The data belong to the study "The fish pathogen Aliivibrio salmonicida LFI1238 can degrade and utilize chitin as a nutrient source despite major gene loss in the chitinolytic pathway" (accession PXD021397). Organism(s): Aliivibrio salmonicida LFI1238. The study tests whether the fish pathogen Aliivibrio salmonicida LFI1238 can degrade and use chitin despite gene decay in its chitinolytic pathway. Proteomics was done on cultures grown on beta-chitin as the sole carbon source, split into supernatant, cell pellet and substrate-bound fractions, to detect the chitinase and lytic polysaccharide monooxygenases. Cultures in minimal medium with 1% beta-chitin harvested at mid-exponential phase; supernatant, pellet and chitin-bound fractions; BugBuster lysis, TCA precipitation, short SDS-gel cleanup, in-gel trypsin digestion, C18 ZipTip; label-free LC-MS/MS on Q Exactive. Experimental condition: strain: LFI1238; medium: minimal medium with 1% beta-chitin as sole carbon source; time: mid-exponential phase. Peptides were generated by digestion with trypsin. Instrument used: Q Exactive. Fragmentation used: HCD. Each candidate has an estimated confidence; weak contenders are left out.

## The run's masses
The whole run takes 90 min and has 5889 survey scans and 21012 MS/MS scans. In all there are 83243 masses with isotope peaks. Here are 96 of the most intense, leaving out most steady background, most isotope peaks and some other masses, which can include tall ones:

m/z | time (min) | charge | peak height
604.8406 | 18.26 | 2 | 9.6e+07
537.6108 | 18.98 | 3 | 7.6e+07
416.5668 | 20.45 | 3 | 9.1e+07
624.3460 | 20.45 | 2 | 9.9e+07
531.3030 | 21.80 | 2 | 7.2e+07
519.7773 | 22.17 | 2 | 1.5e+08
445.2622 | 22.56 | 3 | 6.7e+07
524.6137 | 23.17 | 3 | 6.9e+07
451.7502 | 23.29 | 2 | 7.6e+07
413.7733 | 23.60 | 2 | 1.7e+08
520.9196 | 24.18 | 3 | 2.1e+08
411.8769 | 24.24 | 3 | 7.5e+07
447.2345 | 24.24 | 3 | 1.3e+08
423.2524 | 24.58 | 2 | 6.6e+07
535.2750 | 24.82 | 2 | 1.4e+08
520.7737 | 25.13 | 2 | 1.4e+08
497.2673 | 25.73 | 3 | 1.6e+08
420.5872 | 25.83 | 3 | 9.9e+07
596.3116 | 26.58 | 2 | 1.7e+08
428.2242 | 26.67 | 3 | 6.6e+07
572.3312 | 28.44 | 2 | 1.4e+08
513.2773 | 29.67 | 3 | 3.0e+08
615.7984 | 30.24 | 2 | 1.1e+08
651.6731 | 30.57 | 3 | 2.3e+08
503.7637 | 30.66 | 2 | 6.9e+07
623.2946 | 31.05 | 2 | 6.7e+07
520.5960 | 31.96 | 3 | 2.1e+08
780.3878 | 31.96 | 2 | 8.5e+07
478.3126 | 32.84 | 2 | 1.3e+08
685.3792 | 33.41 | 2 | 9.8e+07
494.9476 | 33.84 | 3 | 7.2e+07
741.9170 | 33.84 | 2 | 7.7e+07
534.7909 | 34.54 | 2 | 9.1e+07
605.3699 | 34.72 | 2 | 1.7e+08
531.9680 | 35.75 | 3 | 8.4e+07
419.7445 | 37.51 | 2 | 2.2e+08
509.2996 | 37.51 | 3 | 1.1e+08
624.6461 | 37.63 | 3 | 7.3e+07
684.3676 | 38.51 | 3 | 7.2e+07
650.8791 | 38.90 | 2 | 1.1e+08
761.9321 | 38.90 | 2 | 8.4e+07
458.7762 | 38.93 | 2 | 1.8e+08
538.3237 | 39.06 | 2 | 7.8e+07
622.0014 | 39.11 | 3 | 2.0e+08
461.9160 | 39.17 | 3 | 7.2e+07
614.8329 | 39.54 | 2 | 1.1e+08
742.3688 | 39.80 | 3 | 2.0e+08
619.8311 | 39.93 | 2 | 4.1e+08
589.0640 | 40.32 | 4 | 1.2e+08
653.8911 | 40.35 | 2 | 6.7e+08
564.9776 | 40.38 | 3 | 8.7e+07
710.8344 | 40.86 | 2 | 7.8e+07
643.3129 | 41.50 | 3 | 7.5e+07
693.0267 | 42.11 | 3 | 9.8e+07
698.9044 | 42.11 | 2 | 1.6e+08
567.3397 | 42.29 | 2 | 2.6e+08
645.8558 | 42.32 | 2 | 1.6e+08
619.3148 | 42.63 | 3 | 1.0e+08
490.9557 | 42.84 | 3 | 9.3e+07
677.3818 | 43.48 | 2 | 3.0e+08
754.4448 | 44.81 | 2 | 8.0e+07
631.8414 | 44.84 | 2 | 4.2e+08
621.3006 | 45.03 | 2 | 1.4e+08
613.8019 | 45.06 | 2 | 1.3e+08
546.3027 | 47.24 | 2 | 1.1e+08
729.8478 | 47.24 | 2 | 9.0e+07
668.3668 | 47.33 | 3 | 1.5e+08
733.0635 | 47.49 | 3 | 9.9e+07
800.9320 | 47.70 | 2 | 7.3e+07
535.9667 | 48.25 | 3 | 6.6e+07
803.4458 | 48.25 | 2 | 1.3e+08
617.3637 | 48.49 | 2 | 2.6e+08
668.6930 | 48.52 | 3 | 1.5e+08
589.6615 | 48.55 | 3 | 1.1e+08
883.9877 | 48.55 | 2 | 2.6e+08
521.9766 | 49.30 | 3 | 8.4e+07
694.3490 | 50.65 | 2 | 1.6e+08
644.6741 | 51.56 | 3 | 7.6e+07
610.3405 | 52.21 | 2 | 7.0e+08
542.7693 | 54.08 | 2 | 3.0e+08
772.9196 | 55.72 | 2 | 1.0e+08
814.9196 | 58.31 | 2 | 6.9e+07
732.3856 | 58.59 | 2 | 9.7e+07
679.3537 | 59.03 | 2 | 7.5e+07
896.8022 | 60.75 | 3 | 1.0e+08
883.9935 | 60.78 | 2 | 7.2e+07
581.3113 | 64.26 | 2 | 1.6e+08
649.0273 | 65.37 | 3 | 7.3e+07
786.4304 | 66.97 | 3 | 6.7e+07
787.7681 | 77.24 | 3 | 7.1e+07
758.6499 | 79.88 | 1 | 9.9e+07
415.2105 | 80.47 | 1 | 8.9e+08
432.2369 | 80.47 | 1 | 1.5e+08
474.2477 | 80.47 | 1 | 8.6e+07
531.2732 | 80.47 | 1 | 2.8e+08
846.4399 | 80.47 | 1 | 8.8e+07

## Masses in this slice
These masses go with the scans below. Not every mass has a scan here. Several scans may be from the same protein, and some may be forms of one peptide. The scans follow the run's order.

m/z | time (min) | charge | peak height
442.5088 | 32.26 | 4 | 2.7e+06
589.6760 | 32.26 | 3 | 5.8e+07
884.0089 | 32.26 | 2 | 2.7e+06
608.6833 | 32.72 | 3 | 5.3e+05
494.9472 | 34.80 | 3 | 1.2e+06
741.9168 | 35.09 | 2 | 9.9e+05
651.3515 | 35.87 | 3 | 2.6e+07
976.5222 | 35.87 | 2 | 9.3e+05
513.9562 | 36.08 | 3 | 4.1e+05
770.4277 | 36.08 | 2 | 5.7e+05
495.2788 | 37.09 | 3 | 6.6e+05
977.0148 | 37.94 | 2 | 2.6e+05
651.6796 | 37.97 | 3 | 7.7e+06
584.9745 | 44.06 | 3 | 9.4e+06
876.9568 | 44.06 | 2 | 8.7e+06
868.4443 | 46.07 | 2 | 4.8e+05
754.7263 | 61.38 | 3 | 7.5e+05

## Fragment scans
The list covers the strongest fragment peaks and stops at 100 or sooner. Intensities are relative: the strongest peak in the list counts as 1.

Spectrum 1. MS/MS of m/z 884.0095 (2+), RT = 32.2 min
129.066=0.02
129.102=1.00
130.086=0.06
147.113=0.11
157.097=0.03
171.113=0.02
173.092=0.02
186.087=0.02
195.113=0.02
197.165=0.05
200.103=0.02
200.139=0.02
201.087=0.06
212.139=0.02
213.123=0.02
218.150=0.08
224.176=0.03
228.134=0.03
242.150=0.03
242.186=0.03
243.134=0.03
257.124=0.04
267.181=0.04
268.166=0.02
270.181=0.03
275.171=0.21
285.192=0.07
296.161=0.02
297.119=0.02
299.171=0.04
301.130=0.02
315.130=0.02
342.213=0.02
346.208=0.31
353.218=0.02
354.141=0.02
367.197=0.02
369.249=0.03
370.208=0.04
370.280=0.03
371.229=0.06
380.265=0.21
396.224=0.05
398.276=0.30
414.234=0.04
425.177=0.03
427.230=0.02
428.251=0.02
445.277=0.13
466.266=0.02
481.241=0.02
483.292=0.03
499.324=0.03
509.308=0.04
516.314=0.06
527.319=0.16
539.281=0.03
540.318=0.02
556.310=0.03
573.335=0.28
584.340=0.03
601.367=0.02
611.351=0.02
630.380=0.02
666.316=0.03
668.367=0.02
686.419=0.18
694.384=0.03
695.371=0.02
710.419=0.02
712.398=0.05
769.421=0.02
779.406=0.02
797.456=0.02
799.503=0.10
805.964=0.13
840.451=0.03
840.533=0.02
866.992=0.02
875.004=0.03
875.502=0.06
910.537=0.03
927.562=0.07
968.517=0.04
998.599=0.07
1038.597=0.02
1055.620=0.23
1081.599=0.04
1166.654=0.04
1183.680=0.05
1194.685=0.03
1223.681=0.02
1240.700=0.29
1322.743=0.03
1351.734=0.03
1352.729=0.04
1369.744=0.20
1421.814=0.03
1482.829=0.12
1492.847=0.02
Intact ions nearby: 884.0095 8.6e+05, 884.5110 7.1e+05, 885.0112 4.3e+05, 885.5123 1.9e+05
Call: GVKLEGQGAQILGAVAGAK (firm)
Protein: Fructose-bisphosphate aldolase (fbaA, B6EMW3)
What each peak is: 129.066 [internal GA] | 129.102 [a2] | 130.086 [y1-NH3] | 147.113 [y1] | 157.097 [b2] | 171.113 [internal LG] | 186.087 [internal GQ] | 200.103 [internal AQ] | 200.139 [y2-H2O] | 218.150 [y2] | 228.134 [internal GAV] | 242.150 [internal QI] | 242.186 [internal KL] | 243.134 [internal LE] | 257.124 [internal QGA] | 267.181 [b3-H2O] | 268.166 [b3-NH3] | 275.171 [y3] | 285.192 [b3] | 297.119 [internal EGQ-H2O] | 299.171 [internal GAVA] | 315.130 [internal EGQ] | 346.208 [y4] | 353.218 [internal KLE-H2O] | 370.208 [internal GAQI] | 370.280 [a4] | 371.229 [internal KLE] | 380.265 [b4-H2O] | 398.276 [b4] | 428.251 [y5-NH3] | 445.277 [y5] | 499.324 [a5] | 509.308 [b5-H2O] | 516.314 [y6] | 527.319 [b5] | 556.310 [y7-NH3] | 573.335 [y7] | 584.340 [b6] | 686.419 [y8] | 694.384 [b7-H2O] | 695.371 [b7-NH3] | 712.398 [b7] | 769.421 [b8] | 797.456 [y17-NH3++] | 799.503 [y9] | 805.964 [y17++] | 840.451 [b9] | 875.004 [parent-H2O++] | 875.502 [parent-NH3++] | 910.537 [y10-NH3] | 927.562 [y10] | 968.517 [b10] | 998.599 [y11] | 1038.597 [y12-NH3] | 1055.620 [y12] | 1081.599 [b11] | 1166.654 [y13-NH3] | 1183.680 [y13] | 1194.685 [b12] | 1223.681 [y14-NH3] | 1240.700 [y14] | 1322.743 [b14] | 1351.734 [y15-H2O] | 1352.729 [y15-H2O iso1] | 1369.744 [y15] | 1421.814 [b15] | 1482.829 [y16] | 1492.847 [b16]

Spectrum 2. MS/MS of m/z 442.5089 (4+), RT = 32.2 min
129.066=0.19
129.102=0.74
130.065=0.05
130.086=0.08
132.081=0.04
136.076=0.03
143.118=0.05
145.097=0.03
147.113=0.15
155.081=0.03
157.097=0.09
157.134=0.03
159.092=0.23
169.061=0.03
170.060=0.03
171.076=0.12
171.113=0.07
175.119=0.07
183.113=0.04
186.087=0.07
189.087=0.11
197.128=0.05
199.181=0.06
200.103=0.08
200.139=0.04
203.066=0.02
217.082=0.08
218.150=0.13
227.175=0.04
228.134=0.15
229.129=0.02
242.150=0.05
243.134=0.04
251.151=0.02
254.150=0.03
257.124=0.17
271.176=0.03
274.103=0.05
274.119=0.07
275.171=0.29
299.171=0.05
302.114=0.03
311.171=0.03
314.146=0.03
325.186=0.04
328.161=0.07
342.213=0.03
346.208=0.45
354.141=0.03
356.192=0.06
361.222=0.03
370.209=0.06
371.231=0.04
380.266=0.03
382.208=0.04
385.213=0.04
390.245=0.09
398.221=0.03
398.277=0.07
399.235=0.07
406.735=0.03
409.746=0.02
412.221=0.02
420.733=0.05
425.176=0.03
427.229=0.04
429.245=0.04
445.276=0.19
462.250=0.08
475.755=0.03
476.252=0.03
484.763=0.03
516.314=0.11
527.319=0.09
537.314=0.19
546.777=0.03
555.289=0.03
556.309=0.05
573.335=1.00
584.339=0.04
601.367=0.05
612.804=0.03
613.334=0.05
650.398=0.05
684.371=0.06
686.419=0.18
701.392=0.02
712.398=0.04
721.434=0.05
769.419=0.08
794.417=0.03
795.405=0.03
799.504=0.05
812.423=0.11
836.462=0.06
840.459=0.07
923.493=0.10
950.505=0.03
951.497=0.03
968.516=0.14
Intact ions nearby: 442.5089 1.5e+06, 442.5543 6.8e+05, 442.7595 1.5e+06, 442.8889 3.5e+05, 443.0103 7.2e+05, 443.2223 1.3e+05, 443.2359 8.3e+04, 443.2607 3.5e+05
The same neutral mass as scan 1, at another charge and at about the same time. The peaks in common include scan 1's y2, y3, y4, y5, y6, y7, y8 and y9.
Call: GVKLEGQGAQILGAVAGAK (firm)
Protein: Fructose-bisphosphate aldolase (fbaA, B6EMW3)
What each peak is: 129.066 [internal GA] | 129.102 [a2] | 130.086 [y1-NH3] | 143.118 [internal LG-CO] | 147.113 [y1] | 157.097 [b2] | 171.113 [internal LG] | 186.087 [internal GQ] | 199.181 [internal IL-CO] | 200.103 [internal AQ] | 200.139 [y2-H2O] | 218.150 [y2] | 227.175 [internal IL] | 228.134 [internal GAV] | 242.150 [internal QI] | 243.134 [internal LE] | 257.124 [internal QGA] | 275.171 [y3] | 299.171 [internal GAVA] | 314.146 [internal GQGA] | 346.208 [y4] | 370.209 [internal GAQI] | 371.231 [internal KLE] | 380.266 [b4-H2O] | 385.213 [b8++] | 398.277 [b4] | 412.221 [b9-NH3++] | 420.733 [b9++] | 445.276 [y5] | 475.755 [b10-H2O++] | 476.252 [b10-NH3++] | 484.763 [b10++] | 516.314 [y6] | 527.319 [b5] | 556.309 [y7-NH3] | 573.335 [y7] | 584.339 [b6] | 686.419 [y8] | 712.398 [b7] | 769.419 [b8] | 799.504 [y9] | 840.459 [b9] | 950.505 [b10-H2O] | 951.497 [b10-NH3] | 968.516 [b10]
Probable co-eluting peptide: TDWSDAIFSKR, charge 3, m/z 442.55; its peaks: 175.119 [y1] | 217.082 [b2] | 390.245 [y3] | 537.314 [y4] | 650.398 [y5] | 721.434 [y6] | 836.462 [y7] | 923.493 [y8]

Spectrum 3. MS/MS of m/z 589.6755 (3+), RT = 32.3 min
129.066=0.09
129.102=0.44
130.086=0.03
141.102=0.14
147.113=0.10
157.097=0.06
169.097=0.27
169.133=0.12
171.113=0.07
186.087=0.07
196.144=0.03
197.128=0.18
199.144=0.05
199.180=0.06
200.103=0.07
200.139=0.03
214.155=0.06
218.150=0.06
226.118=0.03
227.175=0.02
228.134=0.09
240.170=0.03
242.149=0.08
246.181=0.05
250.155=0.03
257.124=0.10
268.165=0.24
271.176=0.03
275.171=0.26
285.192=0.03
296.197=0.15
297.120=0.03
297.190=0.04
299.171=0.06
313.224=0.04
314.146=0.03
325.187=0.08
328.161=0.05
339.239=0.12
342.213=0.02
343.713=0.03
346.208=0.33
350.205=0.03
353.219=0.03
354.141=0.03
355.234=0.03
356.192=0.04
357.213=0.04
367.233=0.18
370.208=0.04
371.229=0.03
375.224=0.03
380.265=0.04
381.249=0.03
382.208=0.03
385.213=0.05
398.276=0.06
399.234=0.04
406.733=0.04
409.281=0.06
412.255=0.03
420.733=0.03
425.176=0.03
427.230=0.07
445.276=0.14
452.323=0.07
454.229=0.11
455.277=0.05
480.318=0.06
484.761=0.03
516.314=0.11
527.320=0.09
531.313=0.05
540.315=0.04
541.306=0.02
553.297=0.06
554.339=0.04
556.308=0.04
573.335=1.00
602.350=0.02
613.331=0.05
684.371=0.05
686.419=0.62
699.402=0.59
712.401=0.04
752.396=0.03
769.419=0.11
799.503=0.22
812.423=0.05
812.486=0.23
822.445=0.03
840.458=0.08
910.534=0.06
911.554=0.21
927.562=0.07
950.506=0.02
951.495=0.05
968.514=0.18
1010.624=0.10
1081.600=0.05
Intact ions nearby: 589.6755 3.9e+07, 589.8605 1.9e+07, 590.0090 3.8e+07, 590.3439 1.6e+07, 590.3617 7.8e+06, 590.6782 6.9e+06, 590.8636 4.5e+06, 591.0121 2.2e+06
The same neutral mass as scan 1, in a different charge state and at about the same time. The peaks in common include scan 1's y3, y4, y5, y6, y7, y8, y9 and y10.
Call: GVKLEGQGAQILGAVAGAK (firm)
Protein: Fructose-bisphosphate aldolase (fbaA, B6EMW3)
What each peak is: 129.066 [internal GA] | 129.102 [a2] | 130.086 [y1-NH3] | 147.113 [y1] | 157.097 [b2] | 171.113 [internal LG] | 186.087 [internal GQ] | 199.180 [internal IL-CO] | 200.103 [internal AQ] | 200.139 [y2-H2O] | 214.155 [internal QI-CO] | 218.150 [y2] | 227.175 [internal IL] | 228.134 [internal GAV] | 242.149 [internal QI] | 257.124 [internal QGA] | 268.165 [b3-NH3] | 275.171 [y3] | 285.192 [b3] | 299.171 [internal GAVA] | 314.146 [internal GQGA] | 343.713 [y8++] | 346.208 [y4] | 353.219 [internal KLE-H2O] | 355.234 [internal QIL] | 370.208 [internal GAQI] | 371.229 [internal KLE] | 380.265 [b4-H2O] | 381.249 [b4-NH3] | 385.213 [b8++] | 398.276 [b4] | 412.255 [internal QILG] | 420.733 [b9++] | 445.276 [y5] | 484.761 [b10++] | 516.314 [y6] | 527.320 [b5] | 541.306 [b11++] | 556.308 [y7-NH3] | 573.335 [y7] | 686.419 [y8] | 712.401 [b7] | 752.396 [b8-NH3] | 769.419 [b8] | 799.503 [y9] | 822.445 [b9-H2O] | 840.458 [b9] | 910.534 [y10-NH3] | 927.562 [y10] | 950.506 [b10-H2O] | 951.495 [b10-NH3] | 968.514 [b10] | 1081.600 [b11]
Probable co-eluting peptide: APVVLPAGVEVK, charge 2, m/z 589.86; its peaks: 169.097 [b2] | 246.181 [y2] | 367.233 [b4] | 375.224 [y3] | 480.318 [b5] | 531.313 [y5] | 602.350 [y6] | 699.402 [y7] | 812.486 [y8] | 911.554 [y9] | 1010.624 [y10]

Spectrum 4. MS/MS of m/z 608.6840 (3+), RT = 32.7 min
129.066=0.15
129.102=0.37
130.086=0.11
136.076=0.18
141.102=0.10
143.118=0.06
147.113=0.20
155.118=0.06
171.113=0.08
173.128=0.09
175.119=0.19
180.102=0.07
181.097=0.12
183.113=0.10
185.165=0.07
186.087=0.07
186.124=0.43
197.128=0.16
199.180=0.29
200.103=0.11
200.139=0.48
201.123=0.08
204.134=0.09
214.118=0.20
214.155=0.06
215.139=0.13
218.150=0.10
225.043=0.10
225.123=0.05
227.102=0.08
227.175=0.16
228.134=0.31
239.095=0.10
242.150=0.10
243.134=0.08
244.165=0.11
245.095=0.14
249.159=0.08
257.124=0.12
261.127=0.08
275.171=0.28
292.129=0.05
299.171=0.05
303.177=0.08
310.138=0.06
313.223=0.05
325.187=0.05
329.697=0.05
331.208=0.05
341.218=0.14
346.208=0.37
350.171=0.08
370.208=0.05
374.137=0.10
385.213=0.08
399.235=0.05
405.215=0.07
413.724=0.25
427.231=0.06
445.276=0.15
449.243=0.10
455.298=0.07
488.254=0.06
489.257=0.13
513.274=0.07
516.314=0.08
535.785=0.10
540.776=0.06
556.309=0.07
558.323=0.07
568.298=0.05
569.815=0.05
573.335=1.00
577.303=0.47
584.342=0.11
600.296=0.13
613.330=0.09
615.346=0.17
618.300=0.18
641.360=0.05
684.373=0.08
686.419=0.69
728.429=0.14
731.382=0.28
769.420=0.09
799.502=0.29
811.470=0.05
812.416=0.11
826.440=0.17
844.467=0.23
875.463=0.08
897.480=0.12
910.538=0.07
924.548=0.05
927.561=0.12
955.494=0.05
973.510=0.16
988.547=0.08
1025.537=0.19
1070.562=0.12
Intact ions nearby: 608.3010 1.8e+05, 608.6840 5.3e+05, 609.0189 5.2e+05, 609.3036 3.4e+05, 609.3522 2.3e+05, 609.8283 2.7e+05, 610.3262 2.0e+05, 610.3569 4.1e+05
Compared with scan 2, this peptide measures about 57.02 Da heavier. Shared peaks include that scan's y2, y3, y4, y5, y6, y7, y8 and y9. Moved by the same mass: that scan's b2 to 214.118, b4 to 455.298, b5 to 584.342, b6 to 641.360, b7 to 769.420.
Call: [+57.0215]-GVKLEGQGAQILGAVAGAK (tentative); or GVK[+57.0215]LEGQGAQILGAVAGAK (speculative)
The peaks do not settle the modification site.
Protein: Fructose-bisphosphate aldolase (fbaA, B6EMW3), if the peptide is right
What each peak is for the leading candidate: 129.066 [internal GA] | 129.102 [y1-H2O] | 130.086 [y1-NH3] | 143.118 [internal LG-CO] | 147.113 [y1] | 171.113 [internal LG] | 186.087 [internal GQ] | 186.124 [a2] | 199.180 [internal IL-CO] | 200.103 [internal AQ] | 200.139 [y2-H2O] | 201.123 [y2-NH3] | 214.118 [b2] | 214.155 [internal QI-CO] | 215.139 [internal LE-CO] | 218.150 [y2] | 225.123 [internal LE-H2O] | 227.175 [internal IL] | 228.134 [internal GAV] | 242.150 [internal QI] | 243.134 [internal LE] | 257.124 [internal QGA] | 275.171 [y3] | 299.171 [internal GAVA] | 325.187 [b3-NH3] | 341.218 [internal LGAV] | 346.208 [y4] | 370.208 [internal GAQI] | 385.213 [b7++] | 405.215 [b8-NH3++] | 413.724 [b8++] | 445.276 [y5] | 449.243 [b9++] | 455.298 [b4] | 513.274 [b10++] | 516.314 [y6] | 556.309 [y7-NH3] | 569.815 [b11++] | 573.335 [y7] | 584.342 [b5] | 641.360 [b6] | 686.419 [y8] | 769.420 [b7] | 799.502 [y9] | 826.440 [b8] | 897.480 [b9] | 910.538 [y10-NH3] | 927.561 [y10] | 1025.537 [b10]

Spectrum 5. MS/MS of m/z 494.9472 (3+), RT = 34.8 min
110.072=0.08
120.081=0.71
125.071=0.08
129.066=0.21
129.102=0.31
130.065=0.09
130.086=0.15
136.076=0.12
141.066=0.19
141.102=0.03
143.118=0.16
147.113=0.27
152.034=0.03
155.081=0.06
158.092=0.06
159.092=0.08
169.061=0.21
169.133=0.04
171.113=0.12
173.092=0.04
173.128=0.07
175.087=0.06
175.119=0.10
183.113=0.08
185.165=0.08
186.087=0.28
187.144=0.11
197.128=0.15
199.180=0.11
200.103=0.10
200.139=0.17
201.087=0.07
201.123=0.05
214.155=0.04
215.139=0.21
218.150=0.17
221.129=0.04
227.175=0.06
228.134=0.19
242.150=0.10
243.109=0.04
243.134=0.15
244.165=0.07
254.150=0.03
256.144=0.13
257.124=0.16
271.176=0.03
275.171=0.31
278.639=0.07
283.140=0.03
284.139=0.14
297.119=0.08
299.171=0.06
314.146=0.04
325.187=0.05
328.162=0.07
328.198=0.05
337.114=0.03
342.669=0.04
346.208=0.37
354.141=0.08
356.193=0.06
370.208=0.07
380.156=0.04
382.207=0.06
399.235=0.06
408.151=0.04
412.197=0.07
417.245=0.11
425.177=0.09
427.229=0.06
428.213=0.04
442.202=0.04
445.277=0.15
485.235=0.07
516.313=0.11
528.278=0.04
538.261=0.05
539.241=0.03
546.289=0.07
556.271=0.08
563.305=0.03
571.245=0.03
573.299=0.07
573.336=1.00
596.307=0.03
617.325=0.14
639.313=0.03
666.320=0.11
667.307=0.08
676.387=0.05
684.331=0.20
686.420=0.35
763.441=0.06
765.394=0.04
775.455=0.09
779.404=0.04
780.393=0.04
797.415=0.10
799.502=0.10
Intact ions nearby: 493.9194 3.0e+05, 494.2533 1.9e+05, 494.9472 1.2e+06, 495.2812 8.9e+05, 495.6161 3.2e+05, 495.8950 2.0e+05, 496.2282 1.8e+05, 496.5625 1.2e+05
Against scan 1, the neutral mass is about 284.18 Da lighter. The peaks in common include that scan's y2, y3, y4, y5, y6, y7, y8 and y9. Moved by the same mass: scan 1's b5 to 243.134 (b2 here), b7 to 428.213 (b4 here), b8 to 485.235 (b5 here), b9 to 556.271 (b6 here), b10 to 684.331 (b7 here).
Call: LEGQGAQILGAVAGAK (firm)
Protein: Fructose-bisphosphate aldolase (fbaA, B6EMW3)
What each peak is: 129.102 [y1-H2O] | 130.086 [y1-NH3] | 147.113 [y1] | 200.103 [internal AGA] | 200.139 [y2-H2O] | 201.123 [y2-NH3] | 215.139 [a2] | 218.150 [y2] | 228.134 [internal GAV] | 242.150 [internal LGA] | 243.109 [internal GQG] | 243.134 [b2] | 257.124 [internal QGA] | 275.171 [y3] | 299.171 [internal GAVA] | 314.146 [internal GQGA] | 328.198 [y4-H2O] | 346.208 [y4] | 370.208 [internal GAQI] | 428.213 [b4] | 445.277 [y5] | 485.235 [b5] | 516.313 [y6] | 528.278 [a6] | 538.261 [b6-H2O] | 539.241 [b6-NH3] | 556.271 [b6] | 573.336 [y7] | 666.320 [b7-H2O] | 667.307 [b7-NH3] | 684.331 [b7] | 686.420 [y8] | 779.404 [b8-H2O] | 780.393 [b8-NH3] | 797.415 [b8] | 799.502 [y9]

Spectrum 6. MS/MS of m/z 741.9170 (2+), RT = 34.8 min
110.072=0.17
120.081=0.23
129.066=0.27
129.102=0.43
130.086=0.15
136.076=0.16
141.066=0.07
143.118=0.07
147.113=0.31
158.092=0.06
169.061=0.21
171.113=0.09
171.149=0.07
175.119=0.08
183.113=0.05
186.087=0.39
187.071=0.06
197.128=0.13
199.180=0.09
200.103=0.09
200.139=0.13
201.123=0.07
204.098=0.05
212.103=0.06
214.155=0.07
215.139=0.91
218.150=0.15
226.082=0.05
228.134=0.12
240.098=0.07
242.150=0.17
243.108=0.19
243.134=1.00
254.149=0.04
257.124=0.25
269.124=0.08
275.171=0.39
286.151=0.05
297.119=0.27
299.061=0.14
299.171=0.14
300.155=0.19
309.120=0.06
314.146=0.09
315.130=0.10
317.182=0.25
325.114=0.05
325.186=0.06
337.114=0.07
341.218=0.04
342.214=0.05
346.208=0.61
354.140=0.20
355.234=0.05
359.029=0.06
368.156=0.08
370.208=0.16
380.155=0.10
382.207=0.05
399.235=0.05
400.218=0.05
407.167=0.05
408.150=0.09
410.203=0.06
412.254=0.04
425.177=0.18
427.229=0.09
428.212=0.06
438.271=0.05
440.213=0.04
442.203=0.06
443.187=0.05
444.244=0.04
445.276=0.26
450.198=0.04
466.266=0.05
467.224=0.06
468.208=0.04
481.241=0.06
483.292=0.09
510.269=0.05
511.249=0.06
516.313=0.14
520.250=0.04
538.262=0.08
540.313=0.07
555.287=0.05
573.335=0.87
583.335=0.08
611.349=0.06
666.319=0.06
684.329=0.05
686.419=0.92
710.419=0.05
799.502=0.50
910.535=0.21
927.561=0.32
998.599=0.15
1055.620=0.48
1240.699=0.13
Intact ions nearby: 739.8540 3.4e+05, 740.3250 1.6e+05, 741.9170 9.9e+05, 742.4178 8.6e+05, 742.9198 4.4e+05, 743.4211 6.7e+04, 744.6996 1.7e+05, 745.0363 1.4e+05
Same neutral mass as scan 5, in a different charge state and at about the same time. The peaks in common include that scan's y2, y3, y4, y5, y6, y7, y8 and y9.
Call: LEGQGAQILGAVAGAK (firm)
Protein: Fructose-bisphosphate aldolase (fbaA, B6EMW3)
What each peak is: 129.066 [internal GA] | 129.102 [y1-H2O] | 130.086 [y1-NH3] | 143.118 [internal LG-CO] | 147.113 [y1] | 158.092 [internal GQ-CO] | 169.061 [internal EG-H2O] | 171.113 [internal LG] | 186.087 [internal GQ] | 187.071 [internal EG] | 200.103 [internal AQ] | 200.139 [y2-H2O] | 201.123 [y2-NH3] | 214.155 [internal QI-CO] | 215.139 [a2] | 218.150 [y2] | 228.134 [internal GAV] | 242.150 [internal QI] | 243.108 [internal GQG] | 243.134 [b2] | 257.124 [internal QGA] | 275.171 [y3] | 297.119 [internal EGQ-H2O] | 299.171 [internal GAVA] | 300.155 [b3] | 314.146 [internal GQGA] | 315.130 [internal EGQ] | 341.218 [internal LGAV] | 346.208 [y4] | 355.234 [internal QIL] | 370.208 [internal GAQI] | 400.218 [a4] | 410.203 [b4-H2O] | 412.254 [internal QILG] | 428.212 [b4] | 445.276 [y5] | 467.224 [b5-H2O] | 468.208 [b5-NH3] | 516.313 [y6] | 538.262 [b6-H2O] | 573.335 [y7] | 666.319 [b7-H2O] | 684.329 [b7] | 686.419 [y8] | 799.502 [y9] | 910.535 [y10-NH3] | 927.561 [y10] | 998.599 [y11] | 1055.620 [y12] | 1240.699 [y14]

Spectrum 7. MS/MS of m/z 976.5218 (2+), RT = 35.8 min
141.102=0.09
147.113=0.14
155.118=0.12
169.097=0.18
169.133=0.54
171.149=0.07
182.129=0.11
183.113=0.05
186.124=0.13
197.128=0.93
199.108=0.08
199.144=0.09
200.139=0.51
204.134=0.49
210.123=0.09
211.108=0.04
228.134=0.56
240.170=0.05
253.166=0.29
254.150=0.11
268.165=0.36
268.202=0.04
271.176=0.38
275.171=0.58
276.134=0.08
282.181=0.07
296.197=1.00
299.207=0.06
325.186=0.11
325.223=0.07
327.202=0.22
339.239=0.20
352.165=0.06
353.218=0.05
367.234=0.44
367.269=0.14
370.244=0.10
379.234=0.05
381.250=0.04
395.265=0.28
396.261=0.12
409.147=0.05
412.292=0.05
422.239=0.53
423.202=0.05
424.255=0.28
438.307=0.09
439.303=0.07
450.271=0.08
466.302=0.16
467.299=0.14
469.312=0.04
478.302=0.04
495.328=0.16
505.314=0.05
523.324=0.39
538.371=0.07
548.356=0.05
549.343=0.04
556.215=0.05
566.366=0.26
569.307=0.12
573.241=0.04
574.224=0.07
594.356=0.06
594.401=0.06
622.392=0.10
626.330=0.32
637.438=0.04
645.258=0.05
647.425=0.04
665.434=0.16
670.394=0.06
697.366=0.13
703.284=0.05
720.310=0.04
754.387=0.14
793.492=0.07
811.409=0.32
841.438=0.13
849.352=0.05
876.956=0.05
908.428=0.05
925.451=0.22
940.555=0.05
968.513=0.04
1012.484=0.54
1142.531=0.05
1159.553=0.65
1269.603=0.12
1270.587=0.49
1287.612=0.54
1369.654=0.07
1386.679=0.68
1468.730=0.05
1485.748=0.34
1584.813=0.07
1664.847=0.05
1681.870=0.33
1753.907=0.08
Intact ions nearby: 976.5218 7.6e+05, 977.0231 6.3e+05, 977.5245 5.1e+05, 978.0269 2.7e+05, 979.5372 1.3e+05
Call: AKAPVVVQFSNGGAGFFAGK (firm)
Protein: Fructose-bisphosphate aldolase (fbaA, B6EMW3)
What each peak is: 141.102 [internal AP-CO] | 147.113 [y1] | 169.097 [internal AP] | 169.133 [internal PV-CO] | 171.149 [internal VV-CO] | 182.129 [b2-H2O] | 183.113 [b2-NH3] | 186.124 [y2-H2O] | 197.128 [internal PV] | 199.144 [internal VV] | 200.139 [b2] | 204.134 [y2] | 228.134 [internal VQ] | 253.166 [b3-H2O] | 254.150 [b3-NH3] | 268.165 [internal APV] | 271.176 [b3] | 275.171 [y3] | 276.134 [internal QF] | 296.197 [internal PVV] | 327.202 [internal VVQ] | 352.165 [internal GFF] | 367.234 [internal APVV] | 395.265 [internal PVVV] | 396.261 [internal KAPV] | 422.239 [y4] | 423.202 [internal AGFF] | 439.303 [a5] | 450.271 [b5-NH3] | 467.299 [b5] | 523.324 [internal PVVVQ] | 538.371 [a6] | 548.356 [b6-H2O] | 549.343 [b6-NH3] | 566.366 [b6] | 569.307 [y5] | 626.330 [y6] | 637.438 [a7] | 647.425 [b7-H2O] | 665.434 [b7] | 670.394 [internal PVVVQF] | 697.366 [y7] | 754.387 [y8] | 793.492 [b8] | 811.409 [y9] | 841.438 [y17++] | 876.956 [y18++] | 908.428 [y10-NH3] | 925.451 [y10] | 940.555 [b9] | 1012.484 [y11] | 1142.531 [y12-NH3] | 1159.553 [y12] | 1269.603 [y13-H2O] | 1270.587 [y13-NH3] | 1287.612 [y13] | 1369.654 [y14-NH3] | 1386.679 [y14] | 1468.730 [y15-NH3] | 1485.748 [y15] | 1584.813 [y16] | 1664.847 [y17-NH3] | 1681.870 [y17]

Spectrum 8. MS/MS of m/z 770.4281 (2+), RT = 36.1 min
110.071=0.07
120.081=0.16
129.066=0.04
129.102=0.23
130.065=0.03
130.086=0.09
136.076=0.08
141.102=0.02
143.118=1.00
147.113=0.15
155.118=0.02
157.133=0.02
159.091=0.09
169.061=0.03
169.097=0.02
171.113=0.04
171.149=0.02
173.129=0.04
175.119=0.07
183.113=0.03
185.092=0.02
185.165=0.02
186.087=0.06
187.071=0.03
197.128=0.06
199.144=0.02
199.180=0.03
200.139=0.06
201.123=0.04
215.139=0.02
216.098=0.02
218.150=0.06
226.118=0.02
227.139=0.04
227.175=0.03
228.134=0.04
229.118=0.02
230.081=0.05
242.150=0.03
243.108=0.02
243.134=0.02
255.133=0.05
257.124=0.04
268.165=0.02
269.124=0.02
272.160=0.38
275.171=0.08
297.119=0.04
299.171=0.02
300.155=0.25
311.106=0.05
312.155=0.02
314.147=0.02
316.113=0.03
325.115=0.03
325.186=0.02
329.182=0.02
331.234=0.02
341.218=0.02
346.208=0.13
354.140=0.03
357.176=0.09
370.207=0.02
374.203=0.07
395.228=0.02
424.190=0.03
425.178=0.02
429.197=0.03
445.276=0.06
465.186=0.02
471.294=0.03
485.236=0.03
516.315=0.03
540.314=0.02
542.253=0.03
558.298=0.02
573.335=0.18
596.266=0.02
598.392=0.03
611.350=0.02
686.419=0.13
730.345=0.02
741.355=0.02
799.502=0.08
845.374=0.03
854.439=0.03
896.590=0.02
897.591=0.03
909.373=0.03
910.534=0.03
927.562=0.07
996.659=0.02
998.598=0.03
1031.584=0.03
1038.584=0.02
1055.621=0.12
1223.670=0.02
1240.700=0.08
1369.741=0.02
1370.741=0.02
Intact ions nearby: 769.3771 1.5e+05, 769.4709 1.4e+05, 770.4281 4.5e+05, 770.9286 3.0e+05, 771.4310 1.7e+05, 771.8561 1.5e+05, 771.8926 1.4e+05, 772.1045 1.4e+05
Relative to scan 5, the neutral mass is about 57.02 Da heavier. The peaks in common include scan 5's y2, y3, y4, y5, y6, y7, y8 and y9. Shifted by that mass: scan 5's b2 to 300.155, b4 to 485.236, b5 to 542.253, b7 to 741.355, b8 to 854.439.
Call: [+57.0215]-LEGQGAQILGAVAGAK (good)
Protein: Fructose-bisphosphate aldolase (fbaA, B6EMW3)
What each peak is: 129.066 [internal GA] | 129.102 [y1-H2O] | 130.086 [y1-NH3] | 143.118 [a1] | 147.113 [y1] | 169.061 [internal EG-H2O] | 171.113 [b1] | 186.087 [internal GQ] | 187.071 [internal EG] | 199.180 [internal IL-CO] | 200.139 [y2-H2O] | 201.123 [y2-NH3] | 218.150 [y2] | 227.175 [internal IL] | 228.134 [internal GAV] | 242.150 [internal QI] | 243.108 [internal GQG] | 257.124 [internal QGA] | 272.160 [a2] | 275.171 [y3] | 299.171 [internal GAVA] | 300.155 [b2] | 314.147 [internal GQGA] | 329.182 [a3] | 341.218 [internal LGAV] | 346.208 [y4] | 357.176 [b3] | 370.207 [internal GAQI] | 445.276 [y5] | 485.236 [b4] | 516.315 [y6] | 542.253 [b5] | 573.335 [y7] | 596.266 [b6-NH3] | 686.419 [y8] | 741.355 [b7] | 799.502 [y9] | 854.439 [b8] | 910.534 [y10-NH3] | 927.562 [y10] | 998.598 [y11] | 1038.584 [y12-NH3] | 1055.621 [y12] | 1223.670 [y14-NH3] | 1240.700 [y14] | 1369.741 [y15] | 1370.741 [y15 iso1]

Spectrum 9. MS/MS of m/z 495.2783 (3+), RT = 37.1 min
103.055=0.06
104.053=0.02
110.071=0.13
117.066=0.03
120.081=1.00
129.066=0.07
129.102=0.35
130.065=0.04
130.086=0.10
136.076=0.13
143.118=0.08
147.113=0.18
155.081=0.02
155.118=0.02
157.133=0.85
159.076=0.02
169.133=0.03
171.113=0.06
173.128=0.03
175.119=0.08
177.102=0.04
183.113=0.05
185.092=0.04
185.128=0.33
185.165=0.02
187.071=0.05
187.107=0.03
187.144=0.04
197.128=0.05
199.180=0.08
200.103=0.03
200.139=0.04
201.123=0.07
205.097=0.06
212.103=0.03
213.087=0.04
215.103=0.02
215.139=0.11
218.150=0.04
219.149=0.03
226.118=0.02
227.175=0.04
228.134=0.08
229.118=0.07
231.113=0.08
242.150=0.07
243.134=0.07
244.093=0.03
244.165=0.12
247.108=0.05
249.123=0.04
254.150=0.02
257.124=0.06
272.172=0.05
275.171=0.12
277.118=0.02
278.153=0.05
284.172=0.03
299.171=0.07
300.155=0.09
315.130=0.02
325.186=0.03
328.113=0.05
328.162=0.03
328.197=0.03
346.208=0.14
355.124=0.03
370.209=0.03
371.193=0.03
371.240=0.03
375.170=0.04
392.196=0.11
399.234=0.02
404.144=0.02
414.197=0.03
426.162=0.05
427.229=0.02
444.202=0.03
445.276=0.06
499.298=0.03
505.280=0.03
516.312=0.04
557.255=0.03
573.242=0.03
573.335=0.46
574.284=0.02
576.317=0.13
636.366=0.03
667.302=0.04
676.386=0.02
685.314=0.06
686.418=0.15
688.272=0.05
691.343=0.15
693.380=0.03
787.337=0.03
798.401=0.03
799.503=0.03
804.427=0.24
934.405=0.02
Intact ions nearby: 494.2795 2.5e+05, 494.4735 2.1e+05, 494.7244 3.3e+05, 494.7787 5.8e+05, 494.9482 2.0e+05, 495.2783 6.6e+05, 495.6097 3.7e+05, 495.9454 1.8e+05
Compared with scan 5, this peptide measures about 0.99 Da heavier. Recurring here: scan 5's y2, y3, y4, y5, y6, y7, y8 and y9. Moved by the same mass: that scan's b6 to 557.255, b7 to 685.314, b8 to 798.401.
Call: LEGQ[+0.9840]GAQILGAVAGAK (fair); or LEGQGAQ[+0.9840]ILGAVAGAK (speculative)
The peaks do not settle the modification site.
Protein: Fructose-bisphosphate aldolase (fbaA, B6EMW3)
What each peak is for the leading candidate: 129.102 [y1-H2O] | 130.086 [y1-NH3] | 147.113 [y1] | 200.103 [internal AGA] | 200.139 [y2-H2O] | 201.123 [y2-NH3] | 215.139 [a2] | 218.150 [y2] | 228.134 [internal GAV] | 242.150 [internal LGA] | 243.134 [b2] | 244.093 [internal GQ[+0.9840]G] | 257.124 [internal GAQ] | 275.171 [y3] | 299.171 [internal GAVA] | 300.155 [b3] | 315.130 [internal GQ[+0.9840]GA] | 328.197 [y4-H2O] | 346.208 [y4] | 370.209 [internal GAQI] | 445.276 [y5] | 516.312 [y6] | 557.255 [b6] | 573.335 [y7] | 667.302 [b7-H2O] | 685.314 [b7] | 686.418 [y8] | 798.401 [b8] | 799.503 [y9]

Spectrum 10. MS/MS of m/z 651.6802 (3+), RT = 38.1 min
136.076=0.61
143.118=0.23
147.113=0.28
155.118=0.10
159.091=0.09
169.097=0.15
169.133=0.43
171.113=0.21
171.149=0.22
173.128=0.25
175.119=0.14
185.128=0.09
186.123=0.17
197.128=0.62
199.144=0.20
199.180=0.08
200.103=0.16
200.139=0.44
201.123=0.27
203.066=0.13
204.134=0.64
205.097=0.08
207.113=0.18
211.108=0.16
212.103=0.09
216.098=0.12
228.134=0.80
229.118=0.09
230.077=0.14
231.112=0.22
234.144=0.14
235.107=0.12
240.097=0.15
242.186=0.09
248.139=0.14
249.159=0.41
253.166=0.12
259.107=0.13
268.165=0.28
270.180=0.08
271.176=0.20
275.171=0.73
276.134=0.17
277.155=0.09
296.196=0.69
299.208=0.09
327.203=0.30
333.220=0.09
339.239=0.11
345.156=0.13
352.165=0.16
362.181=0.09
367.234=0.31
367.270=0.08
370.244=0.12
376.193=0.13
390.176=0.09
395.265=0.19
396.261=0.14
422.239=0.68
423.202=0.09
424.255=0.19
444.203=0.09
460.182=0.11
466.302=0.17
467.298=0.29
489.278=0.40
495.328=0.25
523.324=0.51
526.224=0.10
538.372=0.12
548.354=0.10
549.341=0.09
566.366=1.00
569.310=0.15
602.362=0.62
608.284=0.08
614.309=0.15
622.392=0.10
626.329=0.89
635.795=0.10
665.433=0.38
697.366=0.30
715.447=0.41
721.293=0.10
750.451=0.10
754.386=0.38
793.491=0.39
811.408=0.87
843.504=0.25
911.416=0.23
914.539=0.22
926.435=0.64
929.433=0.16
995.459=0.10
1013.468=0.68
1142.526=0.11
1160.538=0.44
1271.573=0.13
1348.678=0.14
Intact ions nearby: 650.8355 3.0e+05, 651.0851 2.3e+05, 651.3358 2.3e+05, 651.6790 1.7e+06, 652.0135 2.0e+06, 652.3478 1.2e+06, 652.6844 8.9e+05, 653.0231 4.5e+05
Against scan 7, this peptide measures about 0.99 Da heavier. The peaks in common include scan 7's y2, y3, y4, y5, y6, y7, y8 and y9. Moved by the same mass: scan 7's y10 to 926.435, y11 to 1013.468, y12 to 1160.538.
Call: AKAPVVVQFSN[+0.9840]GGAGFFAGK (firm)
Protein: Fructose-bisphosphate aldolase (fbaA, B6EMW3)
What each peak is: 147.113 [y1] | 169.097 [internal AP] | 169.133 [internal PV-CO] | 171.149 [internal VV-CO] | 186.123 [y2-H2O] | 197.128 [internal PV] | 199.144 [internal VV] | 200.139 [b2] | 203.066 [internal SN[+0.9840]] | 204.134 [y2] | 205.097 [internal GF] | 207.113 [internal FS-CO] | 228.134 [internal VQ] | 230.077 [internal N[+0.9840]GG] | 235.107 [internal FS] | 248.139 [internal QF-CO] | 253.166 [b3-H2O] | 268.165 [internal APV] | 271.176 [b3] | 275.171 [y3] | 276.134 [internal QF] | 296.196 [internal PVV] | 327.203 [internal VVQ] | 333.220 [b7++] | 352.165 [internal GFF] | 367.234 [internal APVV] | 395.265 [internal PVVV] | 396.261 [internal KAPV] | 422.239 [y4] | 423.202 [internal AGFF] | 467.298 [b5] | 523.324 [internal PVVVQ] | 538.372 [a6] | 548.354 [b6-H2O] | 549.341 [b6-NH3] | 566.366 [b6] | 569.310 [y5] | 626.329 [y6] | 635.795 [y13-H2O++] | 665.433 [b7] | 697.366 [y7] | 754.386 [y8] | 793.491 [b8] | 811.408 [y9] | 926.435 [y10] | 995.459 [y11-H2O] | 1013.468 [y11] | 1142.526 [y12-H2O] | 1160.538 [y12] | 1271.573 [y13-NH3]

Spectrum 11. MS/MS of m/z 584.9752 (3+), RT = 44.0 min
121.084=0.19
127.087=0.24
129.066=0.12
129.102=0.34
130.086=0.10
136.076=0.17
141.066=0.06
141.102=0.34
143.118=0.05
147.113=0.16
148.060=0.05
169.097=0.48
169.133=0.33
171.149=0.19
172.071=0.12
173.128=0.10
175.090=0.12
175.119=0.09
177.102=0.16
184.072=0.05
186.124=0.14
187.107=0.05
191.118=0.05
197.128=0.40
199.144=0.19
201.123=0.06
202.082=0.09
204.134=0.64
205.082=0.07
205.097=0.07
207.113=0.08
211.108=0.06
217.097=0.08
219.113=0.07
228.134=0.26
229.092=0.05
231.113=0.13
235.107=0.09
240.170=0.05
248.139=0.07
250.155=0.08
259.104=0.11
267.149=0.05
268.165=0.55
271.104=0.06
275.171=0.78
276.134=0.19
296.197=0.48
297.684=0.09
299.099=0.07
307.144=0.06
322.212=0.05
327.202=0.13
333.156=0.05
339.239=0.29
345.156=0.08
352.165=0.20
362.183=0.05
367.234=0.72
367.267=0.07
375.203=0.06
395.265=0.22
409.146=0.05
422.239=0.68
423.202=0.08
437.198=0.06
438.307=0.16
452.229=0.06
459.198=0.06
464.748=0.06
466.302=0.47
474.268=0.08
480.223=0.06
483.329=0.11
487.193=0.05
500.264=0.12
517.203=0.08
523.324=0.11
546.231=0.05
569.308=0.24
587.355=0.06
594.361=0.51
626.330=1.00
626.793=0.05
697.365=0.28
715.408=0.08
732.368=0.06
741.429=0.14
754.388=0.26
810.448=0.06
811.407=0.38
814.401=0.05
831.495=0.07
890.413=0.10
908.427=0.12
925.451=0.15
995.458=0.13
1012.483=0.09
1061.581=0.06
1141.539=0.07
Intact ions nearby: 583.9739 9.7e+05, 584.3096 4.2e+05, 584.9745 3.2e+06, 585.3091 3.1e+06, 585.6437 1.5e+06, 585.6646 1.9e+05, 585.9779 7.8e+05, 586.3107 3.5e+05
Against scan 7, this peptide measures about 199.13 Da lighter. Shared peaks include that scan's y4, y5, y6, y7, y8, y9, y10 and y11. Shifted by that mass: that scan's b6 to 367.234 (b4 here), b7 to 466.302 (b5 here), b8 to 594.361 (b6 here), b9 to 741.429 (b7 here).
Call: APVVVQFSNGGAGFFAGK (firm)
Protein: Fructose-bisphosphate aldolase (fbaA, B6EMW3)
What each peak is: 129.066 [internal GA] | 129.102 [y1-H2O] | 130.086 [y1-NH3] | 141.102 [a2] | 147.113 [y1] | 169.097 [b2] | 169.133 [internal PV-CO] | 171.149 [internal VV-CO] | 172.071 [internal NG] | 177.102 [internal GF-CO] | 184.072 [internal SN-H2O] | 186.124 [y2-H2O] | 187.107 [y2-NH3] | 191.118 [internal FA-CO] | 197.128 [internal PV] | 199.144 [internal VV] | 202.082 [internal SN] | 204.134 [y2] | 205.097 [internal GF] | 207.113 [internal FS-CO] | 217.097 [internal FS-H2O] | 219.113 [internal FA] | 228.134 [internal VQ] | 229.092 [internal NGG] | 235.107 [internal FS] | 240.170 [a3] | 248.139 [internal QF-CO] | 250.155 [b3-H2O] | 259.104 [internal SNG] | 268.165 [b3] | 275.171 [y3] | 276.134 [internal QF] | 296.197 [internal PVV] | 327.202 [internal VVQ] | 333.156 [internal GAGF] | 339.239 [a4] | 352.165 [internal GFF] | 367.234 [b4] | 375.203 [internal VQF] | 395.265 [internal PVVV] | 422.239 [y4] | 423.202 [internal AGFF] | 438.307 [a5] | 466.302 [b5] | 474.268 [internal VVQF] | 523.324 [internal PVVVQ] | 569.308 [y5] | 594.361 [b6] | 626.330 [y6] | 697.365 [y7] | 741.429 [b7] | 754.388 [y8] | 810.448 [b8-H2O] | 811.407 [y9] | 908.427 [y10-NH3] | 925.451 [y10] | 995.458 [y11-NH3] | 1012.483 [y11] | 1141.539 [y12-H2O]

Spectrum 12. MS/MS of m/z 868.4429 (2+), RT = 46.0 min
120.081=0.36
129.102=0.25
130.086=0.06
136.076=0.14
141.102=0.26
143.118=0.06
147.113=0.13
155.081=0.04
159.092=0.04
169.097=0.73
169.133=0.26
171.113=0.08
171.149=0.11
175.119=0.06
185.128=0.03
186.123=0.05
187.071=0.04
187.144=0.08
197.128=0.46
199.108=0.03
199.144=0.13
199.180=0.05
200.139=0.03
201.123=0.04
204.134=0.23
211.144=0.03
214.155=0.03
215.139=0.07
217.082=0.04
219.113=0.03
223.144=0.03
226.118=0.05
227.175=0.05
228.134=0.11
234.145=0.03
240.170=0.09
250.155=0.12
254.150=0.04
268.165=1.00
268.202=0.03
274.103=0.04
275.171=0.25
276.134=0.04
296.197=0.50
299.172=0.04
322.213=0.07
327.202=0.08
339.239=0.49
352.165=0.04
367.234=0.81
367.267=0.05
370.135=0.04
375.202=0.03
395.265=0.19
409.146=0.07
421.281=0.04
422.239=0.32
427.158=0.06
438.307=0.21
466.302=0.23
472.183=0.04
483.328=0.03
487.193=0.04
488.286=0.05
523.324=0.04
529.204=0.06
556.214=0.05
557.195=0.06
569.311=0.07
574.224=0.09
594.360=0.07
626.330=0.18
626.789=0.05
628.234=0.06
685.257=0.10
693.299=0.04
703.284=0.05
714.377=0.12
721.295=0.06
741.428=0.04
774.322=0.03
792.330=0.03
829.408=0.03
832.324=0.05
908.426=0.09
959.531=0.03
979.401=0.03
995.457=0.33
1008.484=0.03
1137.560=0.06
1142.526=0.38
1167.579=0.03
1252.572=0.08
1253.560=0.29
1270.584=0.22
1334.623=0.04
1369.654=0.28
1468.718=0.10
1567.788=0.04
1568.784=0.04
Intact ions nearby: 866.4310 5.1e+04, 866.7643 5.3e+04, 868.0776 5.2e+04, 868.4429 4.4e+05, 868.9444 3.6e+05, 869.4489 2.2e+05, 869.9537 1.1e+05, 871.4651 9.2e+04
Against scan 11, this peptide measures about 17.03 Da lighter. Shared peaks include scan 11's b6, b7, y1, y2, y3, y4, y5 and y6. Moved by the same mass: that scan's y10 to 908.426, y11 to 995.457.
Call: APVVVQFSN[-17.0265]GGAGFFAGK (fair)
Protein: Fructose-bisphosphate aldolase (fbaA, B6EMW3), if the peptide is right
What each peak is: 120.081 [imm F] | 129.102 [y1-H2O] | 130.086 [y1-NH3] | 141.102 [a2] | 147.113 [y1] | 169.097 [b2] | 169.133 [internal PV-CO] | 171.149 [internal VV-CO] | 186.123 [y2-H2O] | 197.128 [internal PV] | 199.144 [internal VV] | 200.139 [internal VQ-CO] | 204.134 [y2] | 219.113 [internal FA] | 228.134 [internal VQ] | 240.170 [a3] | 250.155 [b3-H2O] | 268.165 [b3] | 275.171 [y3] | 276.134 [internal QF] | 296.197 [internal PVV] | 327.202 [internal VVQ] | 339.239 [a4] | 352.165 [internal GFF] | 367.234 [b4] | 375.202 [internal VQF] | 395.265 [internal PVVV] | 422.239 [y4] | 438.307 [a5] | 466.302 [b5] | 523.324 [internal PVVVQ] | 569.311 [y5] | 594.360 [b6] | 626.330 [y6] | 626.789 [y13-H2O++] | 741.428 [b7] | 908.426 [y10] | 995.457 [y11] | 1142.526 [y12] | 1167.579 [b13] | 1252.572 [y13-H2O] | 1253.560 [y13-NH3] | 1270.584 [y13] | 1369.654 [y14] | 1468.718 [y15] | 1567.788 [y16] | 1568.784 [y16 iso1]

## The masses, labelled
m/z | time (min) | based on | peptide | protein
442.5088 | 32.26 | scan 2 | GVKLEGQGAQILGAVAGAK | fbaA
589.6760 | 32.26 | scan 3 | GVKLEGQGAQILGAVAGAK | fbaA
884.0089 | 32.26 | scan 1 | GVKLEGQGAQILGAVAGAK | fbaA
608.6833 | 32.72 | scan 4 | [+57.0215]-GVKLEGQGAQILGAVAGAK (uncertain) | fbaA, if the peptide is right
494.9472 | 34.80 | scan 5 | LEGQGAQILGAVAGAK | fbaA
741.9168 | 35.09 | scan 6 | LEGQGAQILGAVAGAK | fbaA
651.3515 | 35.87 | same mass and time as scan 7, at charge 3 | AKAPVVVQFSNGGAGFFAGK | fbaA
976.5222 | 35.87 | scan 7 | AKAPVVVQFSNGGAGFFAGK | fbaA
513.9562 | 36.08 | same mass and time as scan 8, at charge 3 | [+57.0215]-LEGQGAQILGAVAGAK | fbaA
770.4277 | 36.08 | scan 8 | [+57.0215]-LEGQGAQILGAVAGAK | fbaA
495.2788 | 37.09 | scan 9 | LEGQ[+0.9840]GAQILGAVAGAK (site uncertain) | fbaA
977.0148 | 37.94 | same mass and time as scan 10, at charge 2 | AKAPVVVQFSN[+0.9840]GGAGFFAGK | fbaA
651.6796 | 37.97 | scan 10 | AKAPVVVQFSN[+0.9840]GGAGFFAGK | fbaA
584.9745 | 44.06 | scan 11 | APVVVQFSNGGAGFFAGK | fbaA
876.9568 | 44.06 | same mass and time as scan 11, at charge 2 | APVVVQFSNGGAGFFAGK | fbaA
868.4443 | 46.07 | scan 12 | APVVVQFSN[-17.0265]GGAGFFAGK (uncertain) | fbaA, if the peptide is right
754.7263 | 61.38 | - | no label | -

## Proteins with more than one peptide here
- Scans 1, 2, 3, 5, 6, 7, 8, 9, 10 and 11: 4 peptides of Fructose-bisphosphate aldolase (fbaA, B6EMW3). These scans cover residues 53-91 of its 358 residues. Scans 4 and 12 may belong here too.